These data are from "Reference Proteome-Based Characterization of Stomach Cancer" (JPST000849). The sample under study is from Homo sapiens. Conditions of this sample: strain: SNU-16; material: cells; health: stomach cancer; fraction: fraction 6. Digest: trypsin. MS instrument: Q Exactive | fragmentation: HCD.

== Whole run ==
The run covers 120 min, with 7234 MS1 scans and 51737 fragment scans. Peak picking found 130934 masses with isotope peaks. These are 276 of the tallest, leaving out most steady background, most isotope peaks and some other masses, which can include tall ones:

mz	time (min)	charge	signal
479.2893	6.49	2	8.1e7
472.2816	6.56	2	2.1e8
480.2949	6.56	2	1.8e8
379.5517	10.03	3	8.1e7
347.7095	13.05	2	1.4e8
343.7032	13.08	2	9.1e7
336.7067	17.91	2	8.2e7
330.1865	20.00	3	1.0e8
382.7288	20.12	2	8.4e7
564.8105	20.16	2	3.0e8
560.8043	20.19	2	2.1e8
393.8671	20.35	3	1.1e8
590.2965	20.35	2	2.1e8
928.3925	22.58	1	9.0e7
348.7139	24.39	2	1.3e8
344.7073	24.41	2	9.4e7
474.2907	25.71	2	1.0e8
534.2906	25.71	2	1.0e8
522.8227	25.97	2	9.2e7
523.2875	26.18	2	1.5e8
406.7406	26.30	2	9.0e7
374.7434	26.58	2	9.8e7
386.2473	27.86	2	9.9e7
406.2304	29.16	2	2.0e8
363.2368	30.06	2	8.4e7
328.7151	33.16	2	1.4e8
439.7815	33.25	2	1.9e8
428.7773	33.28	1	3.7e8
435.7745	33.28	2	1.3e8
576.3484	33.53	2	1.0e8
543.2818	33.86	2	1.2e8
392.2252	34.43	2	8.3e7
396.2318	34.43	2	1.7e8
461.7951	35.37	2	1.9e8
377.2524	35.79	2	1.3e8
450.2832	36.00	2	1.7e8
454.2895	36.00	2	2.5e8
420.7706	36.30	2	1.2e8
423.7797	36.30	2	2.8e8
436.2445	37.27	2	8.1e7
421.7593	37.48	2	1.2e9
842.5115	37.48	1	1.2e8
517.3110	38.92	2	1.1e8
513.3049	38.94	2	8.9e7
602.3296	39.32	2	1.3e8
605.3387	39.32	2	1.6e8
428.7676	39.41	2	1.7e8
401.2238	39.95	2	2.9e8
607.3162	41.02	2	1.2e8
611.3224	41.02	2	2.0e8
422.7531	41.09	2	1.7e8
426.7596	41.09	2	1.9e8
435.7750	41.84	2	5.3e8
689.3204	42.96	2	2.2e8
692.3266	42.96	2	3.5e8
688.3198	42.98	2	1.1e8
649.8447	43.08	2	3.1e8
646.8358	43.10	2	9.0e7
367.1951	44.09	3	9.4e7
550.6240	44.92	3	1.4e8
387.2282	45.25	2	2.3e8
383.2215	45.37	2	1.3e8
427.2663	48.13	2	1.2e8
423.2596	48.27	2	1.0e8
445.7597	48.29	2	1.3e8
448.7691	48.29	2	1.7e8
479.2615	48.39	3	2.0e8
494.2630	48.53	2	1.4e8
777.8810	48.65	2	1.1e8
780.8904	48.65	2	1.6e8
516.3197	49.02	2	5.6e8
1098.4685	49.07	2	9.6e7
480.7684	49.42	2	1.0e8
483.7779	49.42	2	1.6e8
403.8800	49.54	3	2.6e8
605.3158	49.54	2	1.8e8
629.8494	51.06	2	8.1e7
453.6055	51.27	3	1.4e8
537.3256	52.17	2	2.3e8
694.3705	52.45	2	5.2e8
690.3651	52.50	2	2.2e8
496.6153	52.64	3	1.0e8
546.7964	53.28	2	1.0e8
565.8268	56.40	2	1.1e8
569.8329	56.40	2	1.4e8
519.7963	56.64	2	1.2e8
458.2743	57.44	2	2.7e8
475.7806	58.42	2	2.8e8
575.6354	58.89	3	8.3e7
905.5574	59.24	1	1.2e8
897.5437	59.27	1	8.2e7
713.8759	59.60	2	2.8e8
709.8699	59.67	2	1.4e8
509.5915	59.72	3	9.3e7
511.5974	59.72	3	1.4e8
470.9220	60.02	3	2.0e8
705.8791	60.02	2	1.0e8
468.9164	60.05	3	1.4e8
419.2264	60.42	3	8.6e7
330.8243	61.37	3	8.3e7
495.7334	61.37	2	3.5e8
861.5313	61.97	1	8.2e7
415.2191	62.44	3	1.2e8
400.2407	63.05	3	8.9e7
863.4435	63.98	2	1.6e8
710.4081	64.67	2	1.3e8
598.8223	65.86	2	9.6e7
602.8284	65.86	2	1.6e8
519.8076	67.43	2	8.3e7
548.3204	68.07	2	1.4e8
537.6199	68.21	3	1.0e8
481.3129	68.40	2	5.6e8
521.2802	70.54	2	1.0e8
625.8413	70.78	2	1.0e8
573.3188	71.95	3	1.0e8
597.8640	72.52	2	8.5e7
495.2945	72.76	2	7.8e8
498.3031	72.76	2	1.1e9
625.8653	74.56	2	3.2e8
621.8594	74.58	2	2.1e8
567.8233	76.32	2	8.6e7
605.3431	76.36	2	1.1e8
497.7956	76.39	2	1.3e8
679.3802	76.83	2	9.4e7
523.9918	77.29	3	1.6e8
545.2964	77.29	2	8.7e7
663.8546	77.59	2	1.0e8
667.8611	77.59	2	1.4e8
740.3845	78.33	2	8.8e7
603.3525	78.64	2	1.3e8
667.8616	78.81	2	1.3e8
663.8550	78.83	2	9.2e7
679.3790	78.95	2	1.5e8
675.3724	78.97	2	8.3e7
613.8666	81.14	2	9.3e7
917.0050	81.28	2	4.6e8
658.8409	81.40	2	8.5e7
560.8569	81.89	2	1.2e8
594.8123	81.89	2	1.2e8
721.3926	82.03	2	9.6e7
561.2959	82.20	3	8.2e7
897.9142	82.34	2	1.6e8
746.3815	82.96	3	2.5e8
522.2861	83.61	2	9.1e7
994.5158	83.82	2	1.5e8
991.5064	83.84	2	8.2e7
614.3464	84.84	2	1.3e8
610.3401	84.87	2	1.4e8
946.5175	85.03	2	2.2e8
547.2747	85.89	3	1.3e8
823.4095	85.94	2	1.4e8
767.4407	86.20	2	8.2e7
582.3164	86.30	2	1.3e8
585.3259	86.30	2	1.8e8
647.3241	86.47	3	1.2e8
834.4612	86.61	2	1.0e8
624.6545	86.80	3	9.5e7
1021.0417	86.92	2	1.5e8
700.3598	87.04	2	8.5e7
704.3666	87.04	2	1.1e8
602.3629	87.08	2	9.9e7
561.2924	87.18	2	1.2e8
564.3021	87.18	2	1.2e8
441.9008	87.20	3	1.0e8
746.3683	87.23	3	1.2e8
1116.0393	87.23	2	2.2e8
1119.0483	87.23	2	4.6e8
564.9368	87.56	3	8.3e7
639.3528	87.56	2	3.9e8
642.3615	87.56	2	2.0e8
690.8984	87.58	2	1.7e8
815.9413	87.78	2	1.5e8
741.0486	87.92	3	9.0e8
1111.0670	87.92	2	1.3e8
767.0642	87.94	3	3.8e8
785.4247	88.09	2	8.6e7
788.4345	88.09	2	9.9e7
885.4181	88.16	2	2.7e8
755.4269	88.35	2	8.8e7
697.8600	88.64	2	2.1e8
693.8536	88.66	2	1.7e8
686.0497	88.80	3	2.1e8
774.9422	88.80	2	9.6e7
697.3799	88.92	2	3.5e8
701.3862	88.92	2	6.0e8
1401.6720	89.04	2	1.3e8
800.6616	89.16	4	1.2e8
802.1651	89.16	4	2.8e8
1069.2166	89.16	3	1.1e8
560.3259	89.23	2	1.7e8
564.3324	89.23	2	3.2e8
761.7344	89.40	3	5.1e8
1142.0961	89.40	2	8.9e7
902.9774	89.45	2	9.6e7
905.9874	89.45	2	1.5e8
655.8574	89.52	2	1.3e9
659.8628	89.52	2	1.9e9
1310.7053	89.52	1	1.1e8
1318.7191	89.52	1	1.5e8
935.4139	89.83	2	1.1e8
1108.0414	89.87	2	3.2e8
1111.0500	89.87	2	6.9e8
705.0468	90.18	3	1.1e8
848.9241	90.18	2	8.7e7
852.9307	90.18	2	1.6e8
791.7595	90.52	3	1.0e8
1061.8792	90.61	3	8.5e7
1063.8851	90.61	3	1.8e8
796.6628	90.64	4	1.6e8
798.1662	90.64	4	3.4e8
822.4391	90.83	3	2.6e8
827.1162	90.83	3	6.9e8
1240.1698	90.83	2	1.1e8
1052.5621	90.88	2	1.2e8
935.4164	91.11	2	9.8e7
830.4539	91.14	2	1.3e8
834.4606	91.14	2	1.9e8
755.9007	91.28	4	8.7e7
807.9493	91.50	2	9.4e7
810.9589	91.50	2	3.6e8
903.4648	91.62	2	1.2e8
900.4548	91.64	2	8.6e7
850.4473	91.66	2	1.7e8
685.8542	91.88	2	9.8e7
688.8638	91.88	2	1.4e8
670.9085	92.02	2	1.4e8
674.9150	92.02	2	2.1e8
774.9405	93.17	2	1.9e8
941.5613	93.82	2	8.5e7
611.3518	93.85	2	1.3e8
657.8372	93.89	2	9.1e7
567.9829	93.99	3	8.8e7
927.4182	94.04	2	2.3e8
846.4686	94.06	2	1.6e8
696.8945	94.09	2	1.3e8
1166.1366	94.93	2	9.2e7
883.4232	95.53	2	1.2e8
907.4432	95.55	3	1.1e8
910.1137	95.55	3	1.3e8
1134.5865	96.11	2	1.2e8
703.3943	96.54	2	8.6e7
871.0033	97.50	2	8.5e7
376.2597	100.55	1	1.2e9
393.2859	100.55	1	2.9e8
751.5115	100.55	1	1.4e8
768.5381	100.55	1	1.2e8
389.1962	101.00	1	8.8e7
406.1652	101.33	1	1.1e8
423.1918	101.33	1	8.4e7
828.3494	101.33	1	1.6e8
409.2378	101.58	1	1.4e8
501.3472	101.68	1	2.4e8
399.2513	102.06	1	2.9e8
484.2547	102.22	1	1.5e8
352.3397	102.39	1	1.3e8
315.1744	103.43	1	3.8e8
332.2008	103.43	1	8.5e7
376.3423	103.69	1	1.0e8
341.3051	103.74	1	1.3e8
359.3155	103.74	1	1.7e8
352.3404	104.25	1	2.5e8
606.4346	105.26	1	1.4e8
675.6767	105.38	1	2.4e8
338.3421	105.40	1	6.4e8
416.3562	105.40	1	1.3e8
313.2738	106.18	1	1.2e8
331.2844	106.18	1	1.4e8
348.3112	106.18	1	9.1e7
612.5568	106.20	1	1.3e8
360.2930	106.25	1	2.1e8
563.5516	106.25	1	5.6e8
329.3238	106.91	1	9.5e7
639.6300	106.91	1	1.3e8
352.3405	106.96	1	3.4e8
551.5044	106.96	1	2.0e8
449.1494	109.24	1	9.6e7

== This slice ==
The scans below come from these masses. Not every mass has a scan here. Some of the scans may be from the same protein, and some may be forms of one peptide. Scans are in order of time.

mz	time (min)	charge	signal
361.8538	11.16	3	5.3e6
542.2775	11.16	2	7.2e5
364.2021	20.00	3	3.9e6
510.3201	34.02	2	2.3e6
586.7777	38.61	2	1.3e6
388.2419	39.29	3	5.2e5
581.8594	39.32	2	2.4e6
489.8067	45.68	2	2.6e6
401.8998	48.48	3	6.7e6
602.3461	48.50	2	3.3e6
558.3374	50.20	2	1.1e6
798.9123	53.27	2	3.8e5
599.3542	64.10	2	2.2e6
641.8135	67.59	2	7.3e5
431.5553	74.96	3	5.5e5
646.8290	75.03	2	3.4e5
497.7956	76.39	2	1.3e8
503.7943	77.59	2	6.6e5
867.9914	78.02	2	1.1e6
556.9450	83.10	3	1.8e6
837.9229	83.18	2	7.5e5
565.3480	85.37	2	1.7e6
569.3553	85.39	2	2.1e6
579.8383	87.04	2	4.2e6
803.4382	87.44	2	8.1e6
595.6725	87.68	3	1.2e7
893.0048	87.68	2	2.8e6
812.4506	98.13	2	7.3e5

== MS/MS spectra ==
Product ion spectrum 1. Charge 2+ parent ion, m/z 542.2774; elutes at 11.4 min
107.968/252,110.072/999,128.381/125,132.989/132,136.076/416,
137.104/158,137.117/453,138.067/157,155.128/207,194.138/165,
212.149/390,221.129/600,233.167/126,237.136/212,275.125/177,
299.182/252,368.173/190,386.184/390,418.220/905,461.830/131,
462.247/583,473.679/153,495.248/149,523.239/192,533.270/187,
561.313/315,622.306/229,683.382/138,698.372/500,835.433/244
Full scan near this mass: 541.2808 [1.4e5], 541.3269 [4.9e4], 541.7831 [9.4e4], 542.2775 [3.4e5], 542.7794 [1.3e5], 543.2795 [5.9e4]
Putative IDs:
* TFHHVYSGK(+8) | very high, 99%
Source protein: Nucleolar RNA helicase 2 (DDX21, Q9NR30)
Labelled peaks:
| m/z | ion |
|---|---|
| 110.072 | imm. H |
| 136.076 | imm. Y |
| 137.117 | y1-18 |
| 155.128 | y1 |
| 194.138 | y2-18 |
| 212.149 | y2 |
| 221.129 | a2 |
| 237.136 | internal HV |
| 275.125 | internal HH |
| 299.182 | y3 |
| 368.173 | b3-18 |
| 386.184 | b3 |
| 418.220 | y7^2 |
| 462.247 | y4 |
| 495.248 | a4 |
| 523.239 | b4 |
| 533.270 | prec-18^2 |
| 561.313 | y5 |
| 622.306 | b5 |
| 698.372 | y6 |
| 835.433 | y7 |

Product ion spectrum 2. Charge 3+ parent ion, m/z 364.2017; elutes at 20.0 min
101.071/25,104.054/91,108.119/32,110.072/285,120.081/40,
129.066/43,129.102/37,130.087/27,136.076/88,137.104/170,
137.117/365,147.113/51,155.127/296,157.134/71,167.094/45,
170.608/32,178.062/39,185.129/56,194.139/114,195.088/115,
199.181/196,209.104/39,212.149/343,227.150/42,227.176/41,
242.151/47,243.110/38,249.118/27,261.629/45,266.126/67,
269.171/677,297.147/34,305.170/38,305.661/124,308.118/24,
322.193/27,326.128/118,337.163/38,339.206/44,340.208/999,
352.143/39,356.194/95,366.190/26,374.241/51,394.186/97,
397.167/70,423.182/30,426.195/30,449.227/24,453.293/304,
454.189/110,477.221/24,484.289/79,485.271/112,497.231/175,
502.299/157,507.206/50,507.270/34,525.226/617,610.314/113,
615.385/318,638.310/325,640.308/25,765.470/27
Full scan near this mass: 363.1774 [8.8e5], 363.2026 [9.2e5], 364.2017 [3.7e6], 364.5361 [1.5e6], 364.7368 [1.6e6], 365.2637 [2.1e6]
Putative IDs:
* MGHAGAIIAGGK(+8) | very high, 99%
Source protein: Succinate--CoA ligase [ADP/GDP-forming] subunit alpha, mitochondrial (SUCLG1, P53597)
Labelled peaks:
| m/z | ion |
|---|---|
| 101.071 | internal AG-28 |
| 104.054 | imm. M |
| 110.072 | imm. H |
| 129.066 | internal AG |
| 137.117 | y1-18 |
| 155.127 | y1 |
| 157.134 | internal AI-28 |
| 167.094 | internal GH-28 |
| 170.608 | y4^2 |
| 185.129 | internal AI |
| 194.139 | y2-18 |
| 195.088 | internal GH |
| 199.181 | internal II-28 |
| 209.104 | internal HA |
| 212.149 | y2 |
| 227.150 | y5^2 |
| 227.176 | internal II |
| 242.151 | internal GAI |
| 266.126 | internal GHA |
| 269.171 | y3 |
| 308.118 | b3-18 |
| 326.128 | b3 |
| 337.163 | internal HAGA |
| 339.206 | y8-17^2 |
| 340.208 | y4 |
| 397.167 | b4 |
| 426.195 | a5 |
| 453.293 | y5 |
| 454.189 | b5 |
| 497.231 | a6 |
| 525.226 | b6 |
| 610.314 | a7 |
| 638.310 | b7 |
| 765.470 | y9 |

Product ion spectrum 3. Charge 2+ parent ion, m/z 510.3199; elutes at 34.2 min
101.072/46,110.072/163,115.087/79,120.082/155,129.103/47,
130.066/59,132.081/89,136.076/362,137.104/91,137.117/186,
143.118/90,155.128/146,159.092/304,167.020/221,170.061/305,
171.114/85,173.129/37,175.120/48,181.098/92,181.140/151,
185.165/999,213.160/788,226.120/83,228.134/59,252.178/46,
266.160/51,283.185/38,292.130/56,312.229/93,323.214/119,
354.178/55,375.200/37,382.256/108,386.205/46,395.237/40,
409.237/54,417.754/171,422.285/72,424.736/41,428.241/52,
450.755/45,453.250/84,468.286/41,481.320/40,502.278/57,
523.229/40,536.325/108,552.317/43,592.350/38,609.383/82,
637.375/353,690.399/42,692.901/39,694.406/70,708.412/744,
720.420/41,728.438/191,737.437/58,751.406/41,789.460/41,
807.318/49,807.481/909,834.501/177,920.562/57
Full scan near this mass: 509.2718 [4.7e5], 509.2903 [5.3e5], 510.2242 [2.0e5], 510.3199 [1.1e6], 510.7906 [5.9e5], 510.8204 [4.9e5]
Putative IDs:
* VLVATNVAAR(+6) | very high, 99%
Source protein: Nucleolar RNA helicase 2 (DDX21, Q9NR30) (or a close relative)
Labelled peaks:
| m/z | ion |
|---|---|
| 143.118 | internal VA-28 |
| 171.114 | internal VA |
| 181.140 | y1 |
| 185.165 | a2 |
| 213.160 | b2 |
| 252.178 | y2 |
| 312.229 | b3 |
| 323.214 | y3 |
| 386.205 | internal VATN |
| 395.237 | y8-18^2 |
| 422.285 | y4 |
| 536.325 | y5 |
| 637.375 | y6 |
| 690.399 | y7-18 |
| 708.412 | y7 |
| 807.481 | y8 |
| 920.562 | y9 |

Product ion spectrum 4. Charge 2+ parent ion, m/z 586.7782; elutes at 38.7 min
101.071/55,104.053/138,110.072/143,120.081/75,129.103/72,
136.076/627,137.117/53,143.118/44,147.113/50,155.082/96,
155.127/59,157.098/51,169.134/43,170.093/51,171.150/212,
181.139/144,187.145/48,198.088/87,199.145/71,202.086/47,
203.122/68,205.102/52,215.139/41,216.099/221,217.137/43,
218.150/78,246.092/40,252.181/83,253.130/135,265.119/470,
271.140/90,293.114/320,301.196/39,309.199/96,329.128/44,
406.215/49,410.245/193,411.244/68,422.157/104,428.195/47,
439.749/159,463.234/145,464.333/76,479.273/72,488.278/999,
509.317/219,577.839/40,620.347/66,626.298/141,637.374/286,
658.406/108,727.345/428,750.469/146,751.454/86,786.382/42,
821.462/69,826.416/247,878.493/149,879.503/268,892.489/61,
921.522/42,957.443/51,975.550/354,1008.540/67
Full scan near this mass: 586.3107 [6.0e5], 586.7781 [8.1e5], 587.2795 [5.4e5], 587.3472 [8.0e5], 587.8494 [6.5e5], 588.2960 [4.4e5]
Putative IDs:
* GGTMVTYGGMAK | very high, 99%
Source protein: Enoyl-[acyl-carrier-protein] reductase, mitochondrial (MECR, Q9BV79)
Labelled peaks:
| m/z | ion |
|---|---|
| 104.053 | imm. M |
| 129.103 | y1-18 |
| 136.076 | imm. Y |
| 147.113 | y1 |
| 198.088 | b3-18 |
| 216.099 | b3 |
| 218.150 | y2 |
| 246.092 | internal GGM |
| 329.128 | b4-18 |
| 406.215 | y4 |
| 428.195 | b5-18 |
| 463.234 | y5 |
| 626.298 | y6 |
| 727.345 | y7 |
| 826.416 | y8 |

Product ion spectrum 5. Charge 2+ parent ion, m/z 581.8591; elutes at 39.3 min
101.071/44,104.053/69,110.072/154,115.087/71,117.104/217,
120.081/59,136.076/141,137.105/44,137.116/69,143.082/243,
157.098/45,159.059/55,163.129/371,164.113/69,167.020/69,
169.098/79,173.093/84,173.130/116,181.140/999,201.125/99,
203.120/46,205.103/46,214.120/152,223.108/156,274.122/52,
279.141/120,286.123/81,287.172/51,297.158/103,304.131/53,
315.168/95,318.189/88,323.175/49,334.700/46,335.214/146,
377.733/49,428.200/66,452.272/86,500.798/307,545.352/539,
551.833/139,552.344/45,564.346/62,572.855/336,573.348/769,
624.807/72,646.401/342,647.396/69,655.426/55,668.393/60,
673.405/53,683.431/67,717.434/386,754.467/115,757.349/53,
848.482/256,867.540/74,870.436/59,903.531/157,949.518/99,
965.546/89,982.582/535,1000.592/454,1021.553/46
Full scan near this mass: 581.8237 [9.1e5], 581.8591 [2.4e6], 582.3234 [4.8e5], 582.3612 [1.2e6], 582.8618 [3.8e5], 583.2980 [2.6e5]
Putative IDs:
* R(+6)PPINVAIDR(+6) | very high, 99%
Source protein: Isoform 2 of Ribonuclease P protein subunit p30 (RPP30, P78346-2) (or a close relative)
Labelled peaks:
| m/z | ion |
|---|---|
| 163.129 | y1-18 |
| 164.113 | y1-17 |
| 181.140 | y1 |
| 214.120 | internal NV |
| 279.141 | y2-17 |
| 377.733 | b7^2 |
| 452.272 | y8^2 |
| 500.798 | y9^2 |
| 572.855 | prec-18^2 |
| 573.348 | prec-17^2 |
| 683.431 | b6 |
| 754.467 | b7 |
| 903.531 | y8 |
| 965.546 | b9-17 |
| 982.582 | b9 |
| 1000.592 | y9 |

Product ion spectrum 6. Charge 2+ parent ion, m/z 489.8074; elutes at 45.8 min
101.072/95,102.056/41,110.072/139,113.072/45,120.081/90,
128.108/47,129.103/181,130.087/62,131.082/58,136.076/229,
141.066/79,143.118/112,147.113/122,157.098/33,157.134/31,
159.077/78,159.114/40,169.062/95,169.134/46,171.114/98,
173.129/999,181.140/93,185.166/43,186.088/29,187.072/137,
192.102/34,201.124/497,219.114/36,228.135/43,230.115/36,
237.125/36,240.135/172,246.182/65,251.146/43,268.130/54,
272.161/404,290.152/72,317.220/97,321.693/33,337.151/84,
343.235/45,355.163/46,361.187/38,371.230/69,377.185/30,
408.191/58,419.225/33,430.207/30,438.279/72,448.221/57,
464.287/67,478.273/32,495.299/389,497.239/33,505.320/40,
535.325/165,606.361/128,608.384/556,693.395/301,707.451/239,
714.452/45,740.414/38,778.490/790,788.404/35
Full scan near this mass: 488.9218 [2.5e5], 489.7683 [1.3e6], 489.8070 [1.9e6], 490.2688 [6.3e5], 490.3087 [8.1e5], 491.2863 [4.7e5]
Putative IDs:
* TVAVIGGISR(+6) | very high, 99%
Source protein: Probable ATP-dependent RNA helicase DDX23 (DDX23, Q9BUQ8)
Labelled peaks:
| m/z | ion |
|---|---|
| 143.118 | internal VA-28 |
| 171.114 | internal VA |
| 173.129 | a2 |
| 181.140 | y1 |
| 201.124 | b2 |
| 228.135 | internal IGG |
| 251.146 | y2-17 |
| 272.161 | b3 |
| 343.235 | a4 |
| 371.230 | b4 |
| 438.279 | y4 |
| 478.273 | y5-17 |
| 495.299 | y5 |
| 608.384 | y6 |
| 707.451 | y7 |
| 778.490 | y8 |

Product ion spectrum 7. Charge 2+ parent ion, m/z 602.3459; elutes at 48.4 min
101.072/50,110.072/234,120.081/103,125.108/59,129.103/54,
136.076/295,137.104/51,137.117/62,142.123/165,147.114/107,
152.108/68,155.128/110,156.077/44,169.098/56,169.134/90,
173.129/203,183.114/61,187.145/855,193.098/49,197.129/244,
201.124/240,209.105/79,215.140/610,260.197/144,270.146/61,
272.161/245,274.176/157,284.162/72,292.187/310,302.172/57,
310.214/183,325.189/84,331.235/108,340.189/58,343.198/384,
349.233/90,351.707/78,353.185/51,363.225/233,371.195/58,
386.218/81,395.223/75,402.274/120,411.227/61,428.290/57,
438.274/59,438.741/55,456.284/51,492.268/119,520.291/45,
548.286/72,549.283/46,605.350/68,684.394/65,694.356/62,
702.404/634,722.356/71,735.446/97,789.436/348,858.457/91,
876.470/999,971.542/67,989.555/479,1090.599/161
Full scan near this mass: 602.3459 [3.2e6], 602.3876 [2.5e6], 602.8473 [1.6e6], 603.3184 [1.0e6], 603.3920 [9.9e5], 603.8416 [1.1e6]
Putative IDs:
* LTISSPLEAHK(+8) | very high, 99%
Source protein: Splicing factor 3B subunit 3 (SF3B3, Q15393)
Labelled peaks:
| m/z | ion |
|---|---|
| 110.072 | imm. H |
| 137.117 | y1-18 |
| 155.128 | y1 |
| 173.129 | internal IS-28 |
| 183.114 | internal IS-18 |
| 187.145 | a2 |
| 197.129 | b2-18 |
| 201.124 | internal IS |
| 209.105 | internal AH |
| 215.140 | b2 |
| 274.176 | y2-18 |
| 284.162 | internal TIS-18 |
| 292.187 | y2 |
| 302.172 | internal TIS |
| 310.214 | b3-18 |
| 340.189 | internal PLE |
| 351.707 | y6^2 |
| 363.225 | y3 |
| 386.218 | y7-18^2 |
| 395.223 | y7^2 |
| 411.227 | internal PLEA |
| 438.741 | y8^2 |
| 492.268 | y4 |
| 548.286 | internal PLEAH |
| 605.350 | y5 |
| 684.394 | y6-18 |
| 702.404 | y6 |
| 789.436 | y7 |
| 858.457 | y8-18 |
| 876.470 | y8 |
| 971.542 | y9-18 |
| 989.555 | y9 |
| 1090.599 | y10 |

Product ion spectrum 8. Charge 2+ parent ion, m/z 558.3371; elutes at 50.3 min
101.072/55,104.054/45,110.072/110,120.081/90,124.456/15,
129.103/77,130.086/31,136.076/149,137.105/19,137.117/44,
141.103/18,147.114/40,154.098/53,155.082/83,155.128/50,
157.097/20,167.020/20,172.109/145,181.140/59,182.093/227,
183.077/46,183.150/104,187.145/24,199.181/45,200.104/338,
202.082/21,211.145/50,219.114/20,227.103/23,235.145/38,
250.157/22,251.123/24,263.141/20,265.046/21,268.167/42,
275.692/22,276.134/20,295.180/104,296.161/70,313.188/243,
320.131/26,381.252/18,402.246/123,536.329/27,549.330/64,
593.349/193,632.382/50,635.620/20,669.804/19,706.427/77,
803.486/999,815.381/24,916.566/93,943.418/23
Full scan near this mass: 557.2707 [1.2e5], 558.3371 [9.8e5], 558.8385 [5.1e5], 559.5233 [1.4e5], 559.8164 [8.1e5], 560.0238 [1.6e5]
Putative IDs:
* QAIPIGLQNR(+6) | very high, 99%
Source protein: Probable ATP-dependent RNA helicase DDX23 (DDX23, Q9BUQ8)
Labelled peaks:
| m/z | ion |
|---|---|
| 101.072 | a1 |
| 172.109 | a2 |
| 181.140 | y1 |
| 182.093 | b2-18 |
| 183.077 | b2-17 |
| 183.150 | internal IP-28 |
| 200.104 | b2 |
| 211.145 | internal IP |
| 268.167 | internal PIG |
| 295.180 | y2 |
| 296.161 | b3-17 |
| 313.188 | b3 |
| 381.252 | internal IPIG |
| 402.246 | y7^2 |
| 536.329 | y4 |
| 549.330 | prec-18^2 |
| 593.349 | y5 |
| 706.427 | y6 |
| 803.486 | y7 |
| 916.566 | y8 |

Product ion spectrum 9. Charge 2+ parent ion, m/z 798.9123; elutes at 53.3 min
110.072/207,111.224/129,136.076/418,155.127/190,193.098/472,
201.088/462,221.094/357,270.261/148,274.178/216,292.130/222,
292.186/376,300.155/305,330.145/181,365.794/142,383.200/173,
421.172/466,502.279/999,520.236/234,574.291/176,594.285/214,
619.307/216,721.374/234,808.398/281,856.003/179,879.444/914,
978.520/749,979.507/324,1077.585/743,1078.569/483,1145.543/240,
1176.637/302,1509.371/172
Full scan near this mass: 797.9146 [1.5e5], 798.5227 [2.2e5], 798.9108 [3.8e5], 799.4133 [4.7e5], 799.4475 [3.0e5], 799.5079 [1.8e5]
Putative IDs:
* GYAEVVVASENSVHK(+8) | very high, 99%
Source protein: Cleavage and polyadenylation specificity factor subunit 7 (CPSF7, Q8N684)
Labelled peaks:
| m/z | ion |
|---|---|
| 110.072 | imm. H |
| 136.076 | imm. Y |
| 155.127 | y1 |
| 193.098 | a2 |
| 201.088 | internal AE |
| 221.094 | b2 |
| 274.178 | y2-18 |
| 292.130 | b3 |
| 292.186 | y2 |
| 300.155 | internal AEV |
| 421.172 | b4 |
| 520.236 | b5 |
| 619.307 | b6 |
| 721.374 | y6 |
| 808.398 | y7 |
| 879.444 | y8 |
| 978.520 | y9 |
| 1077.585 | y10 |
| 1176.637 | y11 |

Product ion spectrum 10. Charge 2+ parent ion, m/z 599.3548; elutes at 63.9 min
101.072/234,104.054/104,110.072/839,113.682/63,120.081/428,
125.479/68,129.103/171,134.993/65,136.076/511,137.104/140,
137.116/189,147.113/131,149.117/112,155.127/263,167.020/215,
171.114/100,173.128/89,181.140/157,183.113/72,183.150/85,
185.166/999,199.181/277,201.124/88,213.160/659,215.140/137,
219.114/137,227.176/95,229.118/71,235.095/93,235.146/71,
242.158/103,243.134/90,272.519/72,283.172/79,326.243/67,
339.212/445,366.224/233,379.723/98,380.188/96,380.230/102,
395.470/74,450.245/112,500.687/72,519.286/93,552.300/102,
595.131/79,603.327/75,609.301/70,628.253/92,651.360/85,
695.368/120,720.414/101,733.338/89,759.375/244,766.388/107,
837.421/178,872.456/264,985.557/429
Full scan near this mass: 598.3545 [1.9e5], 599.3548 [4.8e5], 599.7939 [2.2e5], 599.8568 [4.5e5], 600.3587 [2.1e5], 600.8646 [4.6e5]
Putative IDs:
* IVILEYQPSK(+8) | very high, 99%
Source protein: Splicing factor 3B subunit 3 (SF3B3, Q15393)
Labelled peaks:
| m/z | ion |
|---|---|
| 101.072 | imm. Q |
| 136.076 | imm. Y |
| 137.116 | y1-18 |
| 155.127 | y1 |
| 185.166 | a2 |
| 199.181 | internal IL-28 |
| 213.160 | b2 |
| 215.140 | internal LE-28 |
| 227.176 | internal IL |
| 242.158 | y2 |
| 243.134 | internal LE |
| 326.243 | b3 |
| 339.212 | y3 |
| 380.188 | y6^2 |
| 450.245 | y4-17 |
| 759.375 | y6 |
| 872.456 | y7 |
| 985.557 | y8 |

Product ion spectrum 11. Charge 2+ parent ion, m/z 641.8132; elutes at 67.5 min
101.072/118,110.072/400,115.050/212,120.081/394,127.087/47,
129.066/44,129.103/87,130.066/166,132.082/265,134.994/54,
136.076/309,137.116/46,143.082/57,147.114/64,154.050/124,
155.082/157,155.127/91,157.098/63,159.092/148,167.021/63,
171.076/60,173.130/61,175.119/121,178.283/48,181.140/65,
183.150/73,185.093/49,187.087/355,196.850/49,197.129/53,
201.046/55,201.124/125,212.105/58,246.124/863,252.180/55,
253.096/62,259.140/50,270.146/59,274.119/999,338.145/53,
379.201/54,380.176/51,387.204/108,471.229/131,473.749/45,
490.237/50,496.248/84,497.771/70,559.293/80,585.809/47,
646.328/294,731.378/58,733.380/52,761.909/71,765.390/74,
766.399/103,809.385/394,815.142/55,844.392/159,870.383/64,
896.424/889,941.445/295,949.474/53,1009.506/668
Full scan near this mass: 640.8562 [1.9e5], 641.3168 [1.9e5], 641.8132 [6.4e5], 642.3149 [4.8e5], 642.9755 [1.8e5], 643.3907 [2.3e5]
Putative IDs:
* SWLSYSYQSR(+6) | very high, 99%
Source protein: Splicing factor 3B subunit 3 (SF3B3, Q15393)
Labelled peaks:
| m/z | ion |
|---|---|
| 101.072 | imm. Q |
| 136.076 | imm. Y |
| 159.092 | imm. W |
| 173.130 | internal LS-28 |
| 181.140 | y1 |
| 201.124 | internal LS |
| 246.124 | a2 |
| 274.119 | b2 |
| 379.201 | y3-17 |
| 387.204 | b3 |
| 496.248 | y8-18^2 |
| 559.293 | y4 |
| 646.328 | y5 |
| 809.385 | y6 |
| 896.424 | y7 |
| 1009.506 | y8 |

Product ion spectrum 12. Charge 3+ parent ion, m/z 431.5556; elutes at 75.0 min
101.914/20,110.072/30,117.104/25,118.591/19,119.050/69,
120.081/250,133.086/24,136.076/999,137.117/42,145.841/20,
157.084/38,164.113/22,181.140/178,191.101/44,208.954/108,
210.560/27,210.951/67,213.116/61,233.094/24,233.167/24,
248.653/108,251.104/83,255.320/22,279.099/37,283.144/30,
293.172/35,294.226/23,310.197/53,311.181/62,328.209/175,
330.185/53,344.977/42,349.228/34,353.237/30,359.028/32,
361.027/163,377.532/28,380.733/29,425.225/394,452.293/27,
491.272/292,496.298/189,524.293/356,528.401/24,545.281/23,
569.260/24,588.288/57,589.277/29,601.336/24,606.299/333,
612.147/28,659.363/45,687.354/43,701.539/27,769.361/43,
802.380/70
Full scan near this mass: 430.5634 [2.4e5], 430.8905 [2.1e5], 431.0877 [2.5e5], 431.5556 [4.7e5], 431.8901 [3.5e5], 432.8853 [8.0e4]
Putative IDs:
* FR(+6)DVYDYFR(+6) | very high, 99%
Source protein: Protein farnesyltransferase/geranylgeranyltransferase type-1 subunit alpha (FNTA, P49354)
Labelled peaks:
| m/z | ion |
|---|---|
| 120.081 | imm. F |
| 136.076 | imm. Y |
| 164.113 | y1-17 |
| 181.140 | y1 |
| 213.116 | b3^2 |
| 251.104 | internal YD-28 |
| 279.099 | internal YD |
| 293.172 | b2-17 |
| 310.197 | b2 |
| 311.181 | y2-17 |
| 328.209 | y2 |
| 425.225 | b3 |
| 491.272 | y3 |
| 496.298 | a4 |
| 524.293 | b4 |
| 588.288 | y4-18 |
| 589.277 | y4-17 |
| 606.299 | y4 |
| 659.363 | a5 |
| 687.354 | b5 |
| 769.361 | y5 |
| 802.380 | b6 |

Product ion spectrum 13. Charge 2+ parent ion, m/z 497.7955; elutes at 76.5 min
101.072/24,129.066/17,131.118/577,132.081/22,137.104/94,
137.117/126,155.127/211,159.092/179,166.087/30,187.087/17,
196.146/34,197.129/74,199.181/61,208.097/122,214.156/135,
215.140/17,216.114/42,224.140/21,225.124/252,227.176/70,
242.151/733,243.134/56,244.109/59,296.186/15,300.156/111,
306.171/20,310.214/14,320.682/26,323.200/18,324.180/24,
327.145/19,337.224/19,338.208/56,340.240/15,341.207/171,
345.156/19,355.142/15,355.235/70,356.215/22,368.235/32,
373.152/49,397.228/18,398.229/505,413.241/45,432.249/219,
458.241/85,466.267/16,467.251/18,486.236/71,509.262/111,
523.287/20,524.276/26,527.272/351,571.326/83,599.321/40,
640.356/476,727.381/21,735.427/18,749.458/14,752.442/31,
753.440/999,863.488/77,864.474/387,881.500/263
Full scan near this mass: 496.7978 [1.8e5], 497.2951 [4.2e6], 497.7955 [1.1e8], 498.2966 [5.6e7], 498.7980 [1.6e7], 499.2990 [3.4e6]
Putative IDs:
* QLLISHQR | low, 60%
* LQLISHQR | very low, 20%
Two adjacent residues could be the other way round.
Source protein: Isoform 2 of Ribonuclease P protein subunit p30 (RPP30, P78346-2), if the peptide is right
Labelled peaks for the first candidate:
| m/z | ion |
|---|---|
| 101.072 | a1 |
| 199.181 | internal LL-28 |
| 214.156 | a2 |
| 224.140 | b2-18 |
| 225.124 | b2-17 |
| 227.176 | internal LL |
| 242.151 | b2 |
| 320.682 | y5^2 |
| 337.224 | b3-18 |
| 338.208 | b3-17 |
| 355.235 | b3 |
| 509.262 | y4-18 |
| 527.272 | y4 |
| 640.356 | y5 |
| 735.427 | y6-18 |
| 753.440 | y6 |

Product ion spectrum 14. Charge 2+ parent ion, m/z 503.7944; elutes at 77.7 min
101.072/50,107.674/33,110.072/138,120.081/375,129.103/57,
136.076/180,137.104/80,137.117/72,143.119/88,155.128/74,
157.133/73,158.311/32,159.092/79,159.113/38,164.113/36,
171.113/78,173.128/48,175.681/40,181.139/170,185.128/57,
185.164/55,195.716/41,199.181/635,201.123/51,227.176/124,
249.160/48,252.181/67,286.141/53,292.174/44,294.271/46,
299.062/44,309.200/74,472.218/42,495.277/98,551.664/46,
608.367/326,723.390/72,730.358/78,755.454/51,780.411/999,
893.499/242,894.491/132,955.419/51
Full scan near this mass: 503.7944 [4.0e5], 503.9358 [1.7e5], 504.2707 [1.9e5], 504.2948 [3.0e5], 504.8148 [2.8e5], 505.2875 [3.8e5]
Putative IDs:
* LLGDLWQR(+6) | very high, 99%
Source protein: Activating signal cointegrator 1 complex subunit 2 (ASCC2, Q9H1I8)
Labelled peaks:
| m/z | ion |
|---|---|
| 101.072 | imm. Q |
| 143.119 | internal LG-28 |
| 159.092 | imm. W |
| 164.113 | y1-17 |
| 171.113 | internal LG |
| 181.139 | y1 |
| 199.181 | a2 |
| 227.176 | b2 |
| 286.141 | internal LGD |
| 292.174 | y2-17 |
| 309.200 | y2 |
| 472.218 | internal GDLW |
| 495.277 | y3 |
| 608.367 | y4 |
| 723.390 | y5 |
| 780.411 | y6 |
| 893.499 | y7 |

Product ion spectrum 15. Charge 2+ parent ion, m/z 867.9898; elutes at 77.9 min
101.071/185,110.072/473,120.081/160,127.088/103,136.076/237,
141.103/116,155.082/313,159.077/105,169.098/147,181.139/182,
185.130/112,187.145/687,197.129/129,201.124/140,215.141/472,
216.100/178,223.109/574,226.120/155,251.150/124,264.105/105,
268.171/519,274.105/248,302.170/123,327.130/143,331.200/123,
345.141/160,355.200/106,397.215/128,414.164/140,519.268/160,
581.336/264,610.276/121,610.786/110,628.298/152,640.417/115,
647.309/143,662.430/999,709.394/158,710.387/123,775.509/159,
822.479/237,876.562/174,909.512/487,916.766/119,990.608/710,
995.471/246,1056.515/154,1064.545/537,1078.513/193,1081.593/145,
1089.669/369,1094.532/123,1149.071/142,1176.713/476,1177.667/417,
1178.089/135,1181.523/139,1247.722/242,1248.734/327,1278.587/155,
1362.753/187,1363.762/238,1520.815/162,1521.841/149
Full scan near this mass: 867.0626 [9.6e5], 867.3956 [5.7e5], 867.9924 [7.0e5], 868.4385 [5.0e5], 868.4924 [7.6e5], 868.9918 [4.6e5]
Putative IDs:
* TLSADASVNTLPVVVSR(+6) | very high, 99%
Source protein: La-related protein 4B (LARP4B, Q92615)
Labelled peaks:
| m/z | ion |
|---|---|
| 181.139 | y1 |
| 187.145 | a2 |
| 197.129 | b2-18 |
| 215.141 | b2 |
| 268.171 | y2 |
| 274.105 | internal SAD |
| 302.170 | b3 |
| 345.141 | internal SADA |
| 355.200 | b4-18 |
| 628.298 | b7-18 |
| 662.430 | y6 |
| 775.509 | y7 |
| 876.562 | y8 |
| 990.608 | y9 |
| 1056.515 | b11-17 |
| 1089.669 | y10 |
| 1176.713 | y11 |
| 1247.722 | y12 |
| 1248.734 | y12 M+1 |
| 1362.753 | y13 |
| 1363.762 | y13 M+1 |
| 1520.815 | y15 |

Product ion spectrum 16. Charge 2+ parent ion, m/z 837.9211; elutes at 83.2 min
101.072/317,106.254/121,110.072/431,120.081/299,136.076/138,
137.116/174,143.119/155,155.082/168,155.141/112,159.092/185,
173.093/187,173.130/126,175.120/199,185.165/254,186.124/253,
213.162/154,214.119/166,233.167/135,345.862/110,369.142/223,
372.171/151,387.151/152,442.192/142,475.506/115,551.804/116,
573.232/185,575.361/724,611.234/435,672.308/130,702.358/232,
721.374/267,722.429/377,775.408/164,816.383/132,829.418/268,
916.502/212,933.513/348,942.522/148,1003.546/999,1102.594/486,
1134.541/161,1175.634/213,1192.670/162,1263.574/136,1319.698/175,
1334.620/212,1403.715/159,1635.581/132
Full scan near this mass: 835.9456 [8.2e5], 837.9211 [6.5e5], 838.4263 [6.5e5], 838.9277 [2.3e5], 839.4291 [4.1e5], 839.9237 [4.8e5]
Putative IDs:
* EAADWVSGHFPSPIR(+6) | very high, 99%
Source protein: DNA polymerase delta catalytic subunit (POLD1, P28340)
Labelled peaks:
| m/z | ion |
|---|---|
| 110.072 | imm. H |
| 120.081 | imm. F |
| 159.092 | imm. W |
| 173.093 | a2 |
| 369.142 | b4-18 |
| 387.151 | b4 |
| 551.804 | y10^2 |
| 573.232 | b5 |
| 575.361 | y5 |
| 672.308 | b6 |
| 702.358 | y12^2 |
| 722.429 | y6 |
| 829.418 | prec-17^2 |
| 916.502 | y8 |
| 1003.546 | y9 |
| 1102.594 | y10 |
| 1403.715 | y12 |

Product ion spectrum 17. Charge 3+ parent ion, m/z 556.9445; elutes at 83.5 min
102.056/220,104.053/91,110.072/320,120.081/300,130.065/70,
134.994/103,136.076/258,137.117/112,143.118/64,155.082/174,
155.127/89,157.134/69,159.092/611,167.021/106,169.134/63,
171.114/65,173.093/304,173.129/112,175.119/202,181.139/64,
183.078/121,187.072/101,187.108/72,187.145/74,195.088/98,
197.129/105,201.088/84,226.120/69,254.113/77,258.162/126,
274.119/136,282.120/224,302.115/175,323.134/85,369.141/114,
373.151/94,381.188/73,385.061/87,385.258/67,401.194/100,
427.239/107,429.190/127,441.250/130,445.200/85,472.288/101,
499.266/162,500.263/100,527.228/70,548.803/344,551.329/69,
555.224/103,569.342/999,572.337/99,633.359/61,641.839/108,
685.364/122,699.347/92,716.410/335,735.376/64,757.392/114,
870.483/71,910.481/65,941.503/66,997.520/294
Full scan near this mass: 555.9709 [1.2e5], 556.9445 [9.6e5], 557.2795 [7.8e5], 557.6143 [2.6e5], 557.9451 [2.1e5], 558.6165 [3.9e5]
Relative to scan 16, this peptide measures about 6.02 Da lighter. Shifted by that mass, divided by the ion's charge: that scan's y5 to 569.342, y6 to 716.410, y8 to 910.481, y9 to 997.520, y10^2 to 548.803.
Putative IDs:
* EAADWVSGHFPSPIR | very high, 99%
Source protein: DNA polymerase delta catalytic subunit (POLD1, P28340)
Labelled peaks:
| m/z | ion |
|---|---|
| 102.056 | a1 |
| 110.072 | imm. H |
| 120.081 | imm. F |
| 159.092 | imm. W |
| 173.093 | a2 |
| 175.119 | y1 |
| 183.078 | b2-18 |
| 187.072 | internal AD |
| 187.108 | internal VS |
| 195.088 | internal GH |
| 201.088 | b2 |
| 254.113 | b3-18 |
| 274.119 | internal DW-28 |
| 282.120 | internal SGH |
| 302.115 | internal DW |
| 369.141 | b4-18 |
| 373.151 | internal ADW |
| 381.188 | internal VSGH |
| 385.258 | y3 |
| 427.239 | y7^2 |
| 429.190 | internal SGHF |
| 472.288 | y4 |
| 499.266 | y9^2 |
| 548.803 | y10^2 |
| 551.329 | y5-18 |
| 555.224 | b5-18 |
| 569.342 | y5 |
| 641.839 | y11^2 |
| 699.347 | y12^2 |
| 716.410 | y6 |
| 910.481 | y8 |
| 997.520 | y9 |

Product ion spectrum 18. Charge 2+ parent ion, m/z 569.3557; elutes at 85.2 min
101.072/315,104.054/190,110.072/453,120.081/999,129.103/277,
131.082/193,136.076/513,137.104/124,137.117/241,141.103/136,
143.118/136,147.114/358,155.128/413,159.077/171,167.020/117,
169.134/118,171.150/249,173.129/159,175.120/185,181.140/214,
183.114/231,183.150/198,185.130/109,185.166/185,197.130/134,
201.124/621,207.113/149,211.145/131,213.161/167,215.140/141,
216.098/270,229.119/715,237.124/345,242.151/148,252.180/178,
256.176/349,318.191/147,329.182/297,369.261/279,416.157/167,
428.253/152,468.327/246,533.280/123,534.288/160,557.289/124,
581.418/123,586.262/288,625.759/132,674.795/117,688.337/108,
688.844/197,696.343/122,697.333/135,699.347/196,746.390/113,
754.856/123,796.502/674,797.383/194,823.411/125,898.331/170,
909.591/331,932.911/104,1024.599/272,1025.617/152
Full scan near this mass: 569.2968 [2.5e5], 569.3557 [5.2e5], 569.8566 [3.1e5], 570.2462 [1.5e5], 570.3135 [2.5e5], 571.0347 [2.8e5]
Putative IDs:
* IDISQLVITK(+8) | very high, 99%
Source protein: DNA polymerase delta catalytic subunit (POLD1, P28340)
Labelled peaks:
| m/z | ion |
|---|---|
| 101.072 | imm. Q |
| 137.117 | y1-18 |
| 155.128 | y1 |
| 201.124 | a2 |
| 229.119 | b2 |
| 256.176 | y2 |
| 329.182 | internal ISQ |
| 369.261 | y3 |
| 428.253 | internal SQLV |
| 468.327 | y4 |
| 557.289 | b5 |
| 581.418 | y5 |
| 796.502 | y7 |
| 909.591 | y8 |

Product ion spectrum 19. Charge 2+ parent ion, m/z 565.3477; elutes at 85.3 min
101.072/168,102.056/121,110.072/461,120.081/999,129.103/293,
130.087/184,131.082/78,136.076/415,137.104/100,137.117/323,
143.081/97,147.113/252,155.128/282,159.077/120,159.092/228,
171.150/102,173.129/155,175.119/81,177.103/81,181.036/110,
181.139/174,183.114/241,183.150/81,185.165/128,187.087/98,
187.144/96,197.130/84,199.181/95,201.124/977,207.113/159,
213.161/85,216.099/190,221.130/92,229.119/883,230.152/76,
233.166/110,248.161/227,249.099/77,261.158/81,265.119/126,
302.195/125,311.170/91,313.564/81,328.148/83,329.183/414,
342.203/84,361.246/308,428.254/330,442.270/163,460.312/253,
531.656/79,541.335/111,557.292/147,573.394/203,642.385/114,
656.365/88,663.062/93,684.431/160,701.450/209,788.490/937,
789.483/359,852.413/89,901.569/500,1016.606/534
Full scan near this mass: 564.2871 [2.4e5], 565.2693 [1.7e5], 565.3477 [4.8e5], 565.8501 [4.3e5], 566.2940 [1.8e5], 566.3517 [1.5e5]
Relative to scan 18, this peptide measures about 8.02 Da lighter. Shared peaks include that scan's b2 and b5. Moved by the same mass: scan 18's y1 to 147.113, y2 to 248.161, y3 to 361.246, y4 to 460.312, y5 to 573.394.
Putative IDs:
* IDISQLVITK | very high, 99%
Source protein: DNA polymerase delta catalytic subunit (POLD1, P28340)
Labelled peaks:
| m/z | ion |
|---|---|
| 101.072 | imm. Q |
| 129.103 | y1-18 |
| 130.087 | y1-17 |
| 147.113 | y1 |
| 185.165 | internal LV-28 |
| 201.124 | a2 |
| 213.161 | internal LV |
| 216.099 | internal SQ |
| 229.119 | b2 |
| 230.152 | y2-18 |
| 248.161 | y2 |
| 311.170 | internal ISQ-18 |
| 329.183 | internal ISQ |
| 342.203 | b3 |
| 361.246 | y3 |
| 428.254 | internal SQLV |
| 442.270 | internal ISQL |
| 460.312 | y4 |
| 557.292 | b5 |
| 573.394 | y5 |
| 684.431 | y6-17 |
| 701.450 | y6 |
| 788.490 | y7 |
| 901.569 | y8 |
| 1016.606 | y9 |

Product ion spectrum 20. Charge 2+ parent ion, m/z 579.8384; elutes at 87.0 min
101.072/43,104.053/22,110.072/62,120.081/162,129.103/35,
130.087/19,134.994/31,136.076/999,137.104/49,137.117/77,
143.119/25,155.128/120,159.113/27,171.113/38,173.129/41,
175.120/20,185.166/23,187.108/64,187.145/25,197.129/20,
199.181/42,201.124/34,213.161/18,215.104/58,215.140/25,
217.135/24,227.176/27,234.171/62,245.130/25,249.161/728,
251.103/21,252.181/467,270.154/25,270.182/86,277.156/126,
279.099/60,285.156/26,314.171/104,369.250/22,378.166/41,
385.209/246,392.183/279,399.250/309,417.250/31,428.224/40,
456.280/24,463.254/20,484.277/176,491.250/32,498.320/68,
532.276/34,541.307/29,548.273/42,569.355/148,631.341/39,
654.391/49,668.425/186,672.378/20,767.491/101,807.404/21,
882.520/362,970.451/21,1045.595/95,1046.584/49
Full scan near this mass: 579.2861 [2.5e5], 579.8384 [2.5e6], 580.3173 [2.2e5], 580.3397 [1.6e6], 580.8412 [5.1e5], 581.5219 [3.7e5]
Putative IDs:
* LYDVVAVFPK(+8) | very high, 99%
Source protein: Isoform 2 of Ribonuclease P protein subunit p30 (RPP30, P78346-2) (or a close relative)
Labelled peaks:
| m/z | ion |
|---|---|
| 120.081 | imm. F |
| 136.076 | imm. Y |
| 137.117 | y1-18 |
| 143.119 | internal VA-28 |
| 155.128 | y1 |
| 171.113 | internal VA |
| 187.108 | internal DV-28 |
| 215.104 | internal DV |
| 217.135 | internal FP-28 |
| 234.171 | y2-18 |
| 245.130 | internal FP |
| 249.161 | a2 |
| 251.103 | internal YD-28 |
| 252.181 | y2 |
| 270.182 | internal VVA |
| 277.156 | b2 |
| 279.099 | internal YD |
| 314.171 | internal DVV |
| 369.250 | internal VVAV |
| 378.166 | internal YDV |
| 385.209 | internal DVVA |
| 392.183 | b3 |
| 399.250 | y3 |
| 417.250 | internal VAVF |
| 463.254 | a4 |
| 491.250 | b4 |
| 498.320 | y4 |
| 569.355 | y5 |
| 668.425 | y6 |
| 767.491 | y7 |
| 882.520 | y8 |

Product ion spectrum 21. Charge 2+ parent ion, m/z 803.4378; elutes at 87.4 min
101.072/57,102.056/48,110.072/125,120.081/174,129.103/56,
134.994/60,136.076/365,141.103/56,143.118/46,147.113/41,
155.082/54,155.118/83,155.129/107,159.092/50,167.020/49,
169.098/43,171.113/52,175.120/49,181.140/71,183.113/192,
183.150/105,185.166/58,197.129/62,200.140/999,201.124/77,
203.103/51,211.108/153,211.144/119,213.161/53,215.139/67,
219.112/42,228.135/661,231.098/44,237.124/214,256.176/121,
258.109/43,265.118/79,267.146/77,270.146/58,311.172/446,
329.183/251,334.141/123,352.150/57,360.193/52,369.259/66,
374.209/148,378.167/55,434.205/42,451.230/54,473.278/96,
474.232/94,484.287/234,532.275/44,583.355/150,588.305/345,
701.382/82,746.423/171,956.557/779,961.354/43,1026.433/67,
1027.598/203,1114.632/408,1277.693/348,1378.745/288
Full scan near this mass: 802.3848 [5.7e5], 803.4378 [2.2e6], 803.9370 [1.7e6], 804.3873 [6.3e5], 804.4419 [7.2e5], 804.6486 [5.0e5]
Putative IDs:
* NLTYSAPLYVDITK(+8) | very high, 99%
Source protein: DNA-directed RNA polymerase II subunit RPB2 (POLR2B, P30876)
Labelled peaks:
| m/z | ion |
|---|---|
| 136.076 | imm. Y |
| 141.103 | internal AP-28 |
| 155.129 | y1 |
| 169.098 | internal AP |
| 183.150 | internal PL-28 |
| 197.129 | internal LT-18 |
| 200.140 | a2 |
| 211.108 | b2-17 |
| 211.144 | internal PL |
| 215.139 | internal LT |
| 228.135 | b2 |
| 237.124 | internal TY-28 |
| 256.176 | y2 |
| 265.118 | internal TY |
| 311.172 | b3-18 |
| 329.183 | b3 |
| 334.141 | internal TYS-18 |
| 352.150 | internal TYS |
| 369.259 | y3 |
| 374.209 | internal PLY |
| 378.167 | internal YVD |
| 473.278 | internal PLYV |
| 474.232 | b4-18 |
| 484.287 | y4 |
| 583.355 | y5 |
| 588.305 | internal PLYVD |
| 746.423 | y6 |
| 956.557 | y8 |
| 1027.598 | y9 |
| 1114.632 | y10 |
| 1277.693 | y11 |
| 1378.745 | y12 |

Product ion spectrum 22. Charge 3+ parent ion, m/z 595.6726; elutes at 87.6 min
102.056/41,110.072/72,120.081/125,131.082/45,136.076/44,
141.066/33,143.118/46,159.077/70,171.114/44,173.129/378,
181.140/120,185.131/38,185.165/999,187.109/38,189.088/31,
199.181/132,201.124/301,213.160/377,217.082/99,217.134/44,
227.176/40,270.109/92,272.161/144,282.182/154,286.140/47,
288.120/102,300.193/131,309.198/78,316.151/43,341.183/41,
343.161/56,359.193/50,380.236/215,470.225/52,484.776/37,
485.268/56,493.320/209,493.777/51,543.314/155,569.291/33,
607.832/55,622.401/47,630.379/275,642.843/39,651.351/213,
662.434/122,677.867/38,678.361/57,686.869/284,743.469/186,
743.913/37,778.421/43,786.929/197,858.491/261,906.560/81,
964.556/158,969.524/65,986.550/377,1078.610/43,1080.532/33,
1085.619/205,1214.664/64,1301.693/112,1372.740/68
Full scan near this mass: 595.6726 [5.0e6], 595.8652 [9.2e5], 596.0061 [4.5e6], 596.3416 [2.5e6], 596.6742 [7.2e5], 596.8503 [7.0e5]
Putative IDs:
* LVSLASEVQDLHLAQR(+6) | very high, 99%
Source protein: Membrane-bound acylglycerophosphatidylinositol O-acyltransferase MBOAT7 (MBOAT7, Q96N66)
Labelled peaks:
| m/z | ion |
|---|---|
| 102.056 | imm. E |
| 110.072 | imm. H |
| 131.082 | internal AS-28 |
| 141.066 | internal AS-18 |
| 159.077 | internal AS |
| 173.129 | internal SL-28 |
| 181.140 | y1 |
| 185.165 | a2 |
| 187.109 | internal VS |
| 189.088 | internal SE-28 |
| 201.124 | internal SL |
| 213.160 | b2 |
| 217.082 | internal SE |
| 270.109 | internal ASE-18 |
| 272.161 | internal SLA |
| 282.182 | b3-18 |
| 288.120 | internal ASE |
| 300.193 | b3 |
| 309.198 | y2 |
| 316.151 | internal SEV |
| 343.161 | internal VQD |
| 359.193 | internal SLAS |
| 380.236 | y3 |
| 484.776 | y8-18^2 |
| 485.268 | y8-17^2 |
| 493.320 | y4 |
| 493.777 | y8^2 |
| 543.314 | y9^2 |
| 607.832 | y10^2 |
| 630.379 | y5 |
| 642.843 | y11-17^2 |
| 651.351 | y11^2 |
| 677.867 | y12-18^2 |
| 678.361 | y12-17^2 |
| 686.869 | y12^2 |
| 743.469 | y6 |
| 778.421 | y14-17^2 |
| 786.929 | y14^2 |
| 858.491 | y7 |
| 969.524 | y8-17 |
| 986.550 | y8 |
| 1085.619 | y9 |
| 1214.664 | y10 |
| 1301.693 | y11 |
| 1372.740 | y12 |

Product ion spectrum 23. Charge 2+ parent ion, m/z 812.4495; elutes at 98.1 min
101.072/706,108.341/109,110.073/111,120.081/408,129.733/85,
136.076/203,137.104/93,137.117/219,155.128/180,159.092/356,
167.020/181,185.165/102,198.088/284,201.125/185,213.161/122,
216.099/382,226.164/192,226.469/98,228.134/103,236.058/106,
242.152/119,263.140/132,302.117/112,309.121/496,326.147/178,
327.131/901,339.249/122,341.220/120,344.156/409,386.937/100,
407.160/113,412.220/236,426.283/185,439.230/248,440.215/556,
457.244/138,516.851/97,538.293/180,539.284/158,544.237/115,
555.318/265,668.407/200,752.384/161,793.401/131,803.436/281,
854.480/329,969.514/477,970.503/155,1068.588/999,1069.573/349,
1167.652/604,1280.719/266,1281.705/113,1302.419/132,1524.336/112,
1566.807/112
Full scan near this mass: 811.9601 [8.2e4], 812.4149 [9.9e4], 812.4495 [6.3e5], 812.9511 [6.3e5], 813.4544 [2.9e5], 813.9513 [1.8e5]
Putative IDs:
* QSQLVVDWLESIAK(+8) | very high, 99%
Source protein: Nuclear pore complex protein Nup107 (NUP107, P57740)
Labelled peaks:
| m/z | ion |
|---|---|
| 101.072 | a1 |
| 137.117 | y1-18 |
| 155.128 | y1 |
| 159.092 | imm. W |
| 185.165 | internal LV-28 |
| 198.088 | b2-18 |
| 201.125 | internal SI |
| 213.161 | internal LV |
| 216.099 | b2 |
| 226.164 | y2 |
| 242.152 | internal QL |
| 326.147 | b3-18 |
| 327.131 | b3-17 |
| 339.249 | y3 |
| 341.220 | internal QLV |
| 344.156 | b3 |
| 426.283 | y4 |
| 439.230 | b4-18 |
| 440.215 | b4-17 |
| 457.244 | b4 |
| 538.293 | b5-18 |
| 539.284 | b5-17 |
| 555.318 | y5 |
| 668.407 | y6 |
| 752.384 | b7-18 |
| 803.436 | prec-18^2 |
| 854.480 | y7 |
| 969.514 | y8 |
| 1068.588 | y9 |
| 1069.573 | b9 |
| 1167.652 | y10 |
| 1280.719 | y11 |

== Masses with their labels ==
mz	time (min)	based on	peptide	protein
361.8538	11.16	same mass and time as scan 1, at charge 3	TFHHVYSGK(+8)	DDX21
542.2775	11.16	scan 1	TFHHVYSGK(+8)	DDX21
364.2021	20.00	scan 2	MGHAGAIIAGGK(+8)	SUCLG1
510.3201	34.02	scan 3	VLVATNVAAR(+6)	DDX21 (or a close relative)
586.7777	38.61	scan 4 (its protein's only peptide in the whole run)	GGTMVTYGGMAK	MECR (rests on one peptide)
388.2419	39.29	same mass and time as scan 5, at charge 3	R(+6)PPINVAIDR(+6)	RPP30 (or a close relative)
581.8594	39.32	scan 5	R(+6)PPINVAIDR(+6)	RPP30 (or a close relative)
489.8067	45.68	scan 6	TVAVIGGISR(+6)	DDX23
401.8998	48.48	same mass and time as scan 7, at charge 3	LTISSPLEAHK(+8)	SF3B3
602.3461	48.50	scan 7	LTISSPLEAHK(+8)	SF3B3
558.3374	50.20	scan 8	QAIPIGLQNR(+6)	DDX23
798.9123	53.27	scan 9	GYAEVVVASENSVHK(+8)	CPSF7
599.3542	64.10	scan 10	IVILEYQPSK(+8)	SF3B3
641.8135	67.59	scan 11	SWLSYSYQSR(+6)	SF3B3
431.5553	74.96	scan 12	FR(+6)DVYDYFR(+6)	FNTA
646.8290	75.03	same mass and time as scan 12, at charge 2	FR(+6)DVYDYFR(+6)	FNTA
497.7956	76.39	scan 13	QLLISHQR (uncertain)	RPP30, if the peptide is right
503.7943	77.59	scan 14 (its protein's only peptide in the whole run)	LLGDLWQR(+6)	ASCC2 (rests on one peptide)
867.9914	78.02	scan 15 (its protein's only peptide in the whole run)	TLSADASVNTLPVVVSR(+6)	LARP4B (rests on one peptide)
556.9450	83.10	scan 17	EAADWVSGHFPSPIR	POLD1
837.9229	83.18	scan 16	EAADWVSGHFPSPIR(+6)	POLD1
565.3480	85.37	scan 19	IDISQLVITK	POLD1
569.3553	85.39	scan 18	IDISQLVITK(+8)	POLD1
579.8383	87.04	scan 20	LYDVVAVFPK(+8)	RPP30 (or a close relative)
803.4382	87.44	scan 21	NLTYSAPLYVDITK(+8)	POLR2B
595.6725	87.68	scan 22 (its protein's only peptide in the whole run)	LVSLASEVQDLHLAQR(+6)	MBOAT7 (rests on one peptide)
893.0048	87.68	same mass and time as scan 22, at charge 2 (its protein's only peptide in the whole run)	LVSLASEVQDLHLAQR(+6)	MBOAT7 (rests on one peptide)
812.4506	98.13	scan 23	QSQLVVDWLESIAK(+8)	NUP107

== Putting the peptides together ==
- Scans 1 and 3: 2 peptides of Nucleolar RNA helicase 2 (DDX21, Q9NR30). These scans cover residues 216-224 and 490-499 of its 783 residues. 1 of the peptides could also come from a close relative.
- Scans 5 and 20: 2 peptides of Isoform 2 of Ribonuclease P protein subunit p30 (RPP30, P78346-2). These scans cover residues 99-108 and 139-148 of its 322 residues. Each could also come from a close relative. Scan 13 may belong here too.
- Scans 6 and 8: 2 peptides of Probable ATP-dependent RNA helicase DDX23 (DDX23, Q9BUQ8). These scans cover residues 420-429 and 499-508 of its 820 residues.
- Scans 7, 10 and 11: 3 peptides of Splicing factor 3B subunit 3 (SF3B3, Q15393). These scans cover residues 87-96, 152-162 and 719-728 of its 1217 residues.
- Scans 16, 17, 18 and 19: 2 peptides of DNA polymerase delta catalytic subunit (POLD1, P28340). These scans cover residues 777-791 and 876-885 of its 1107 residues.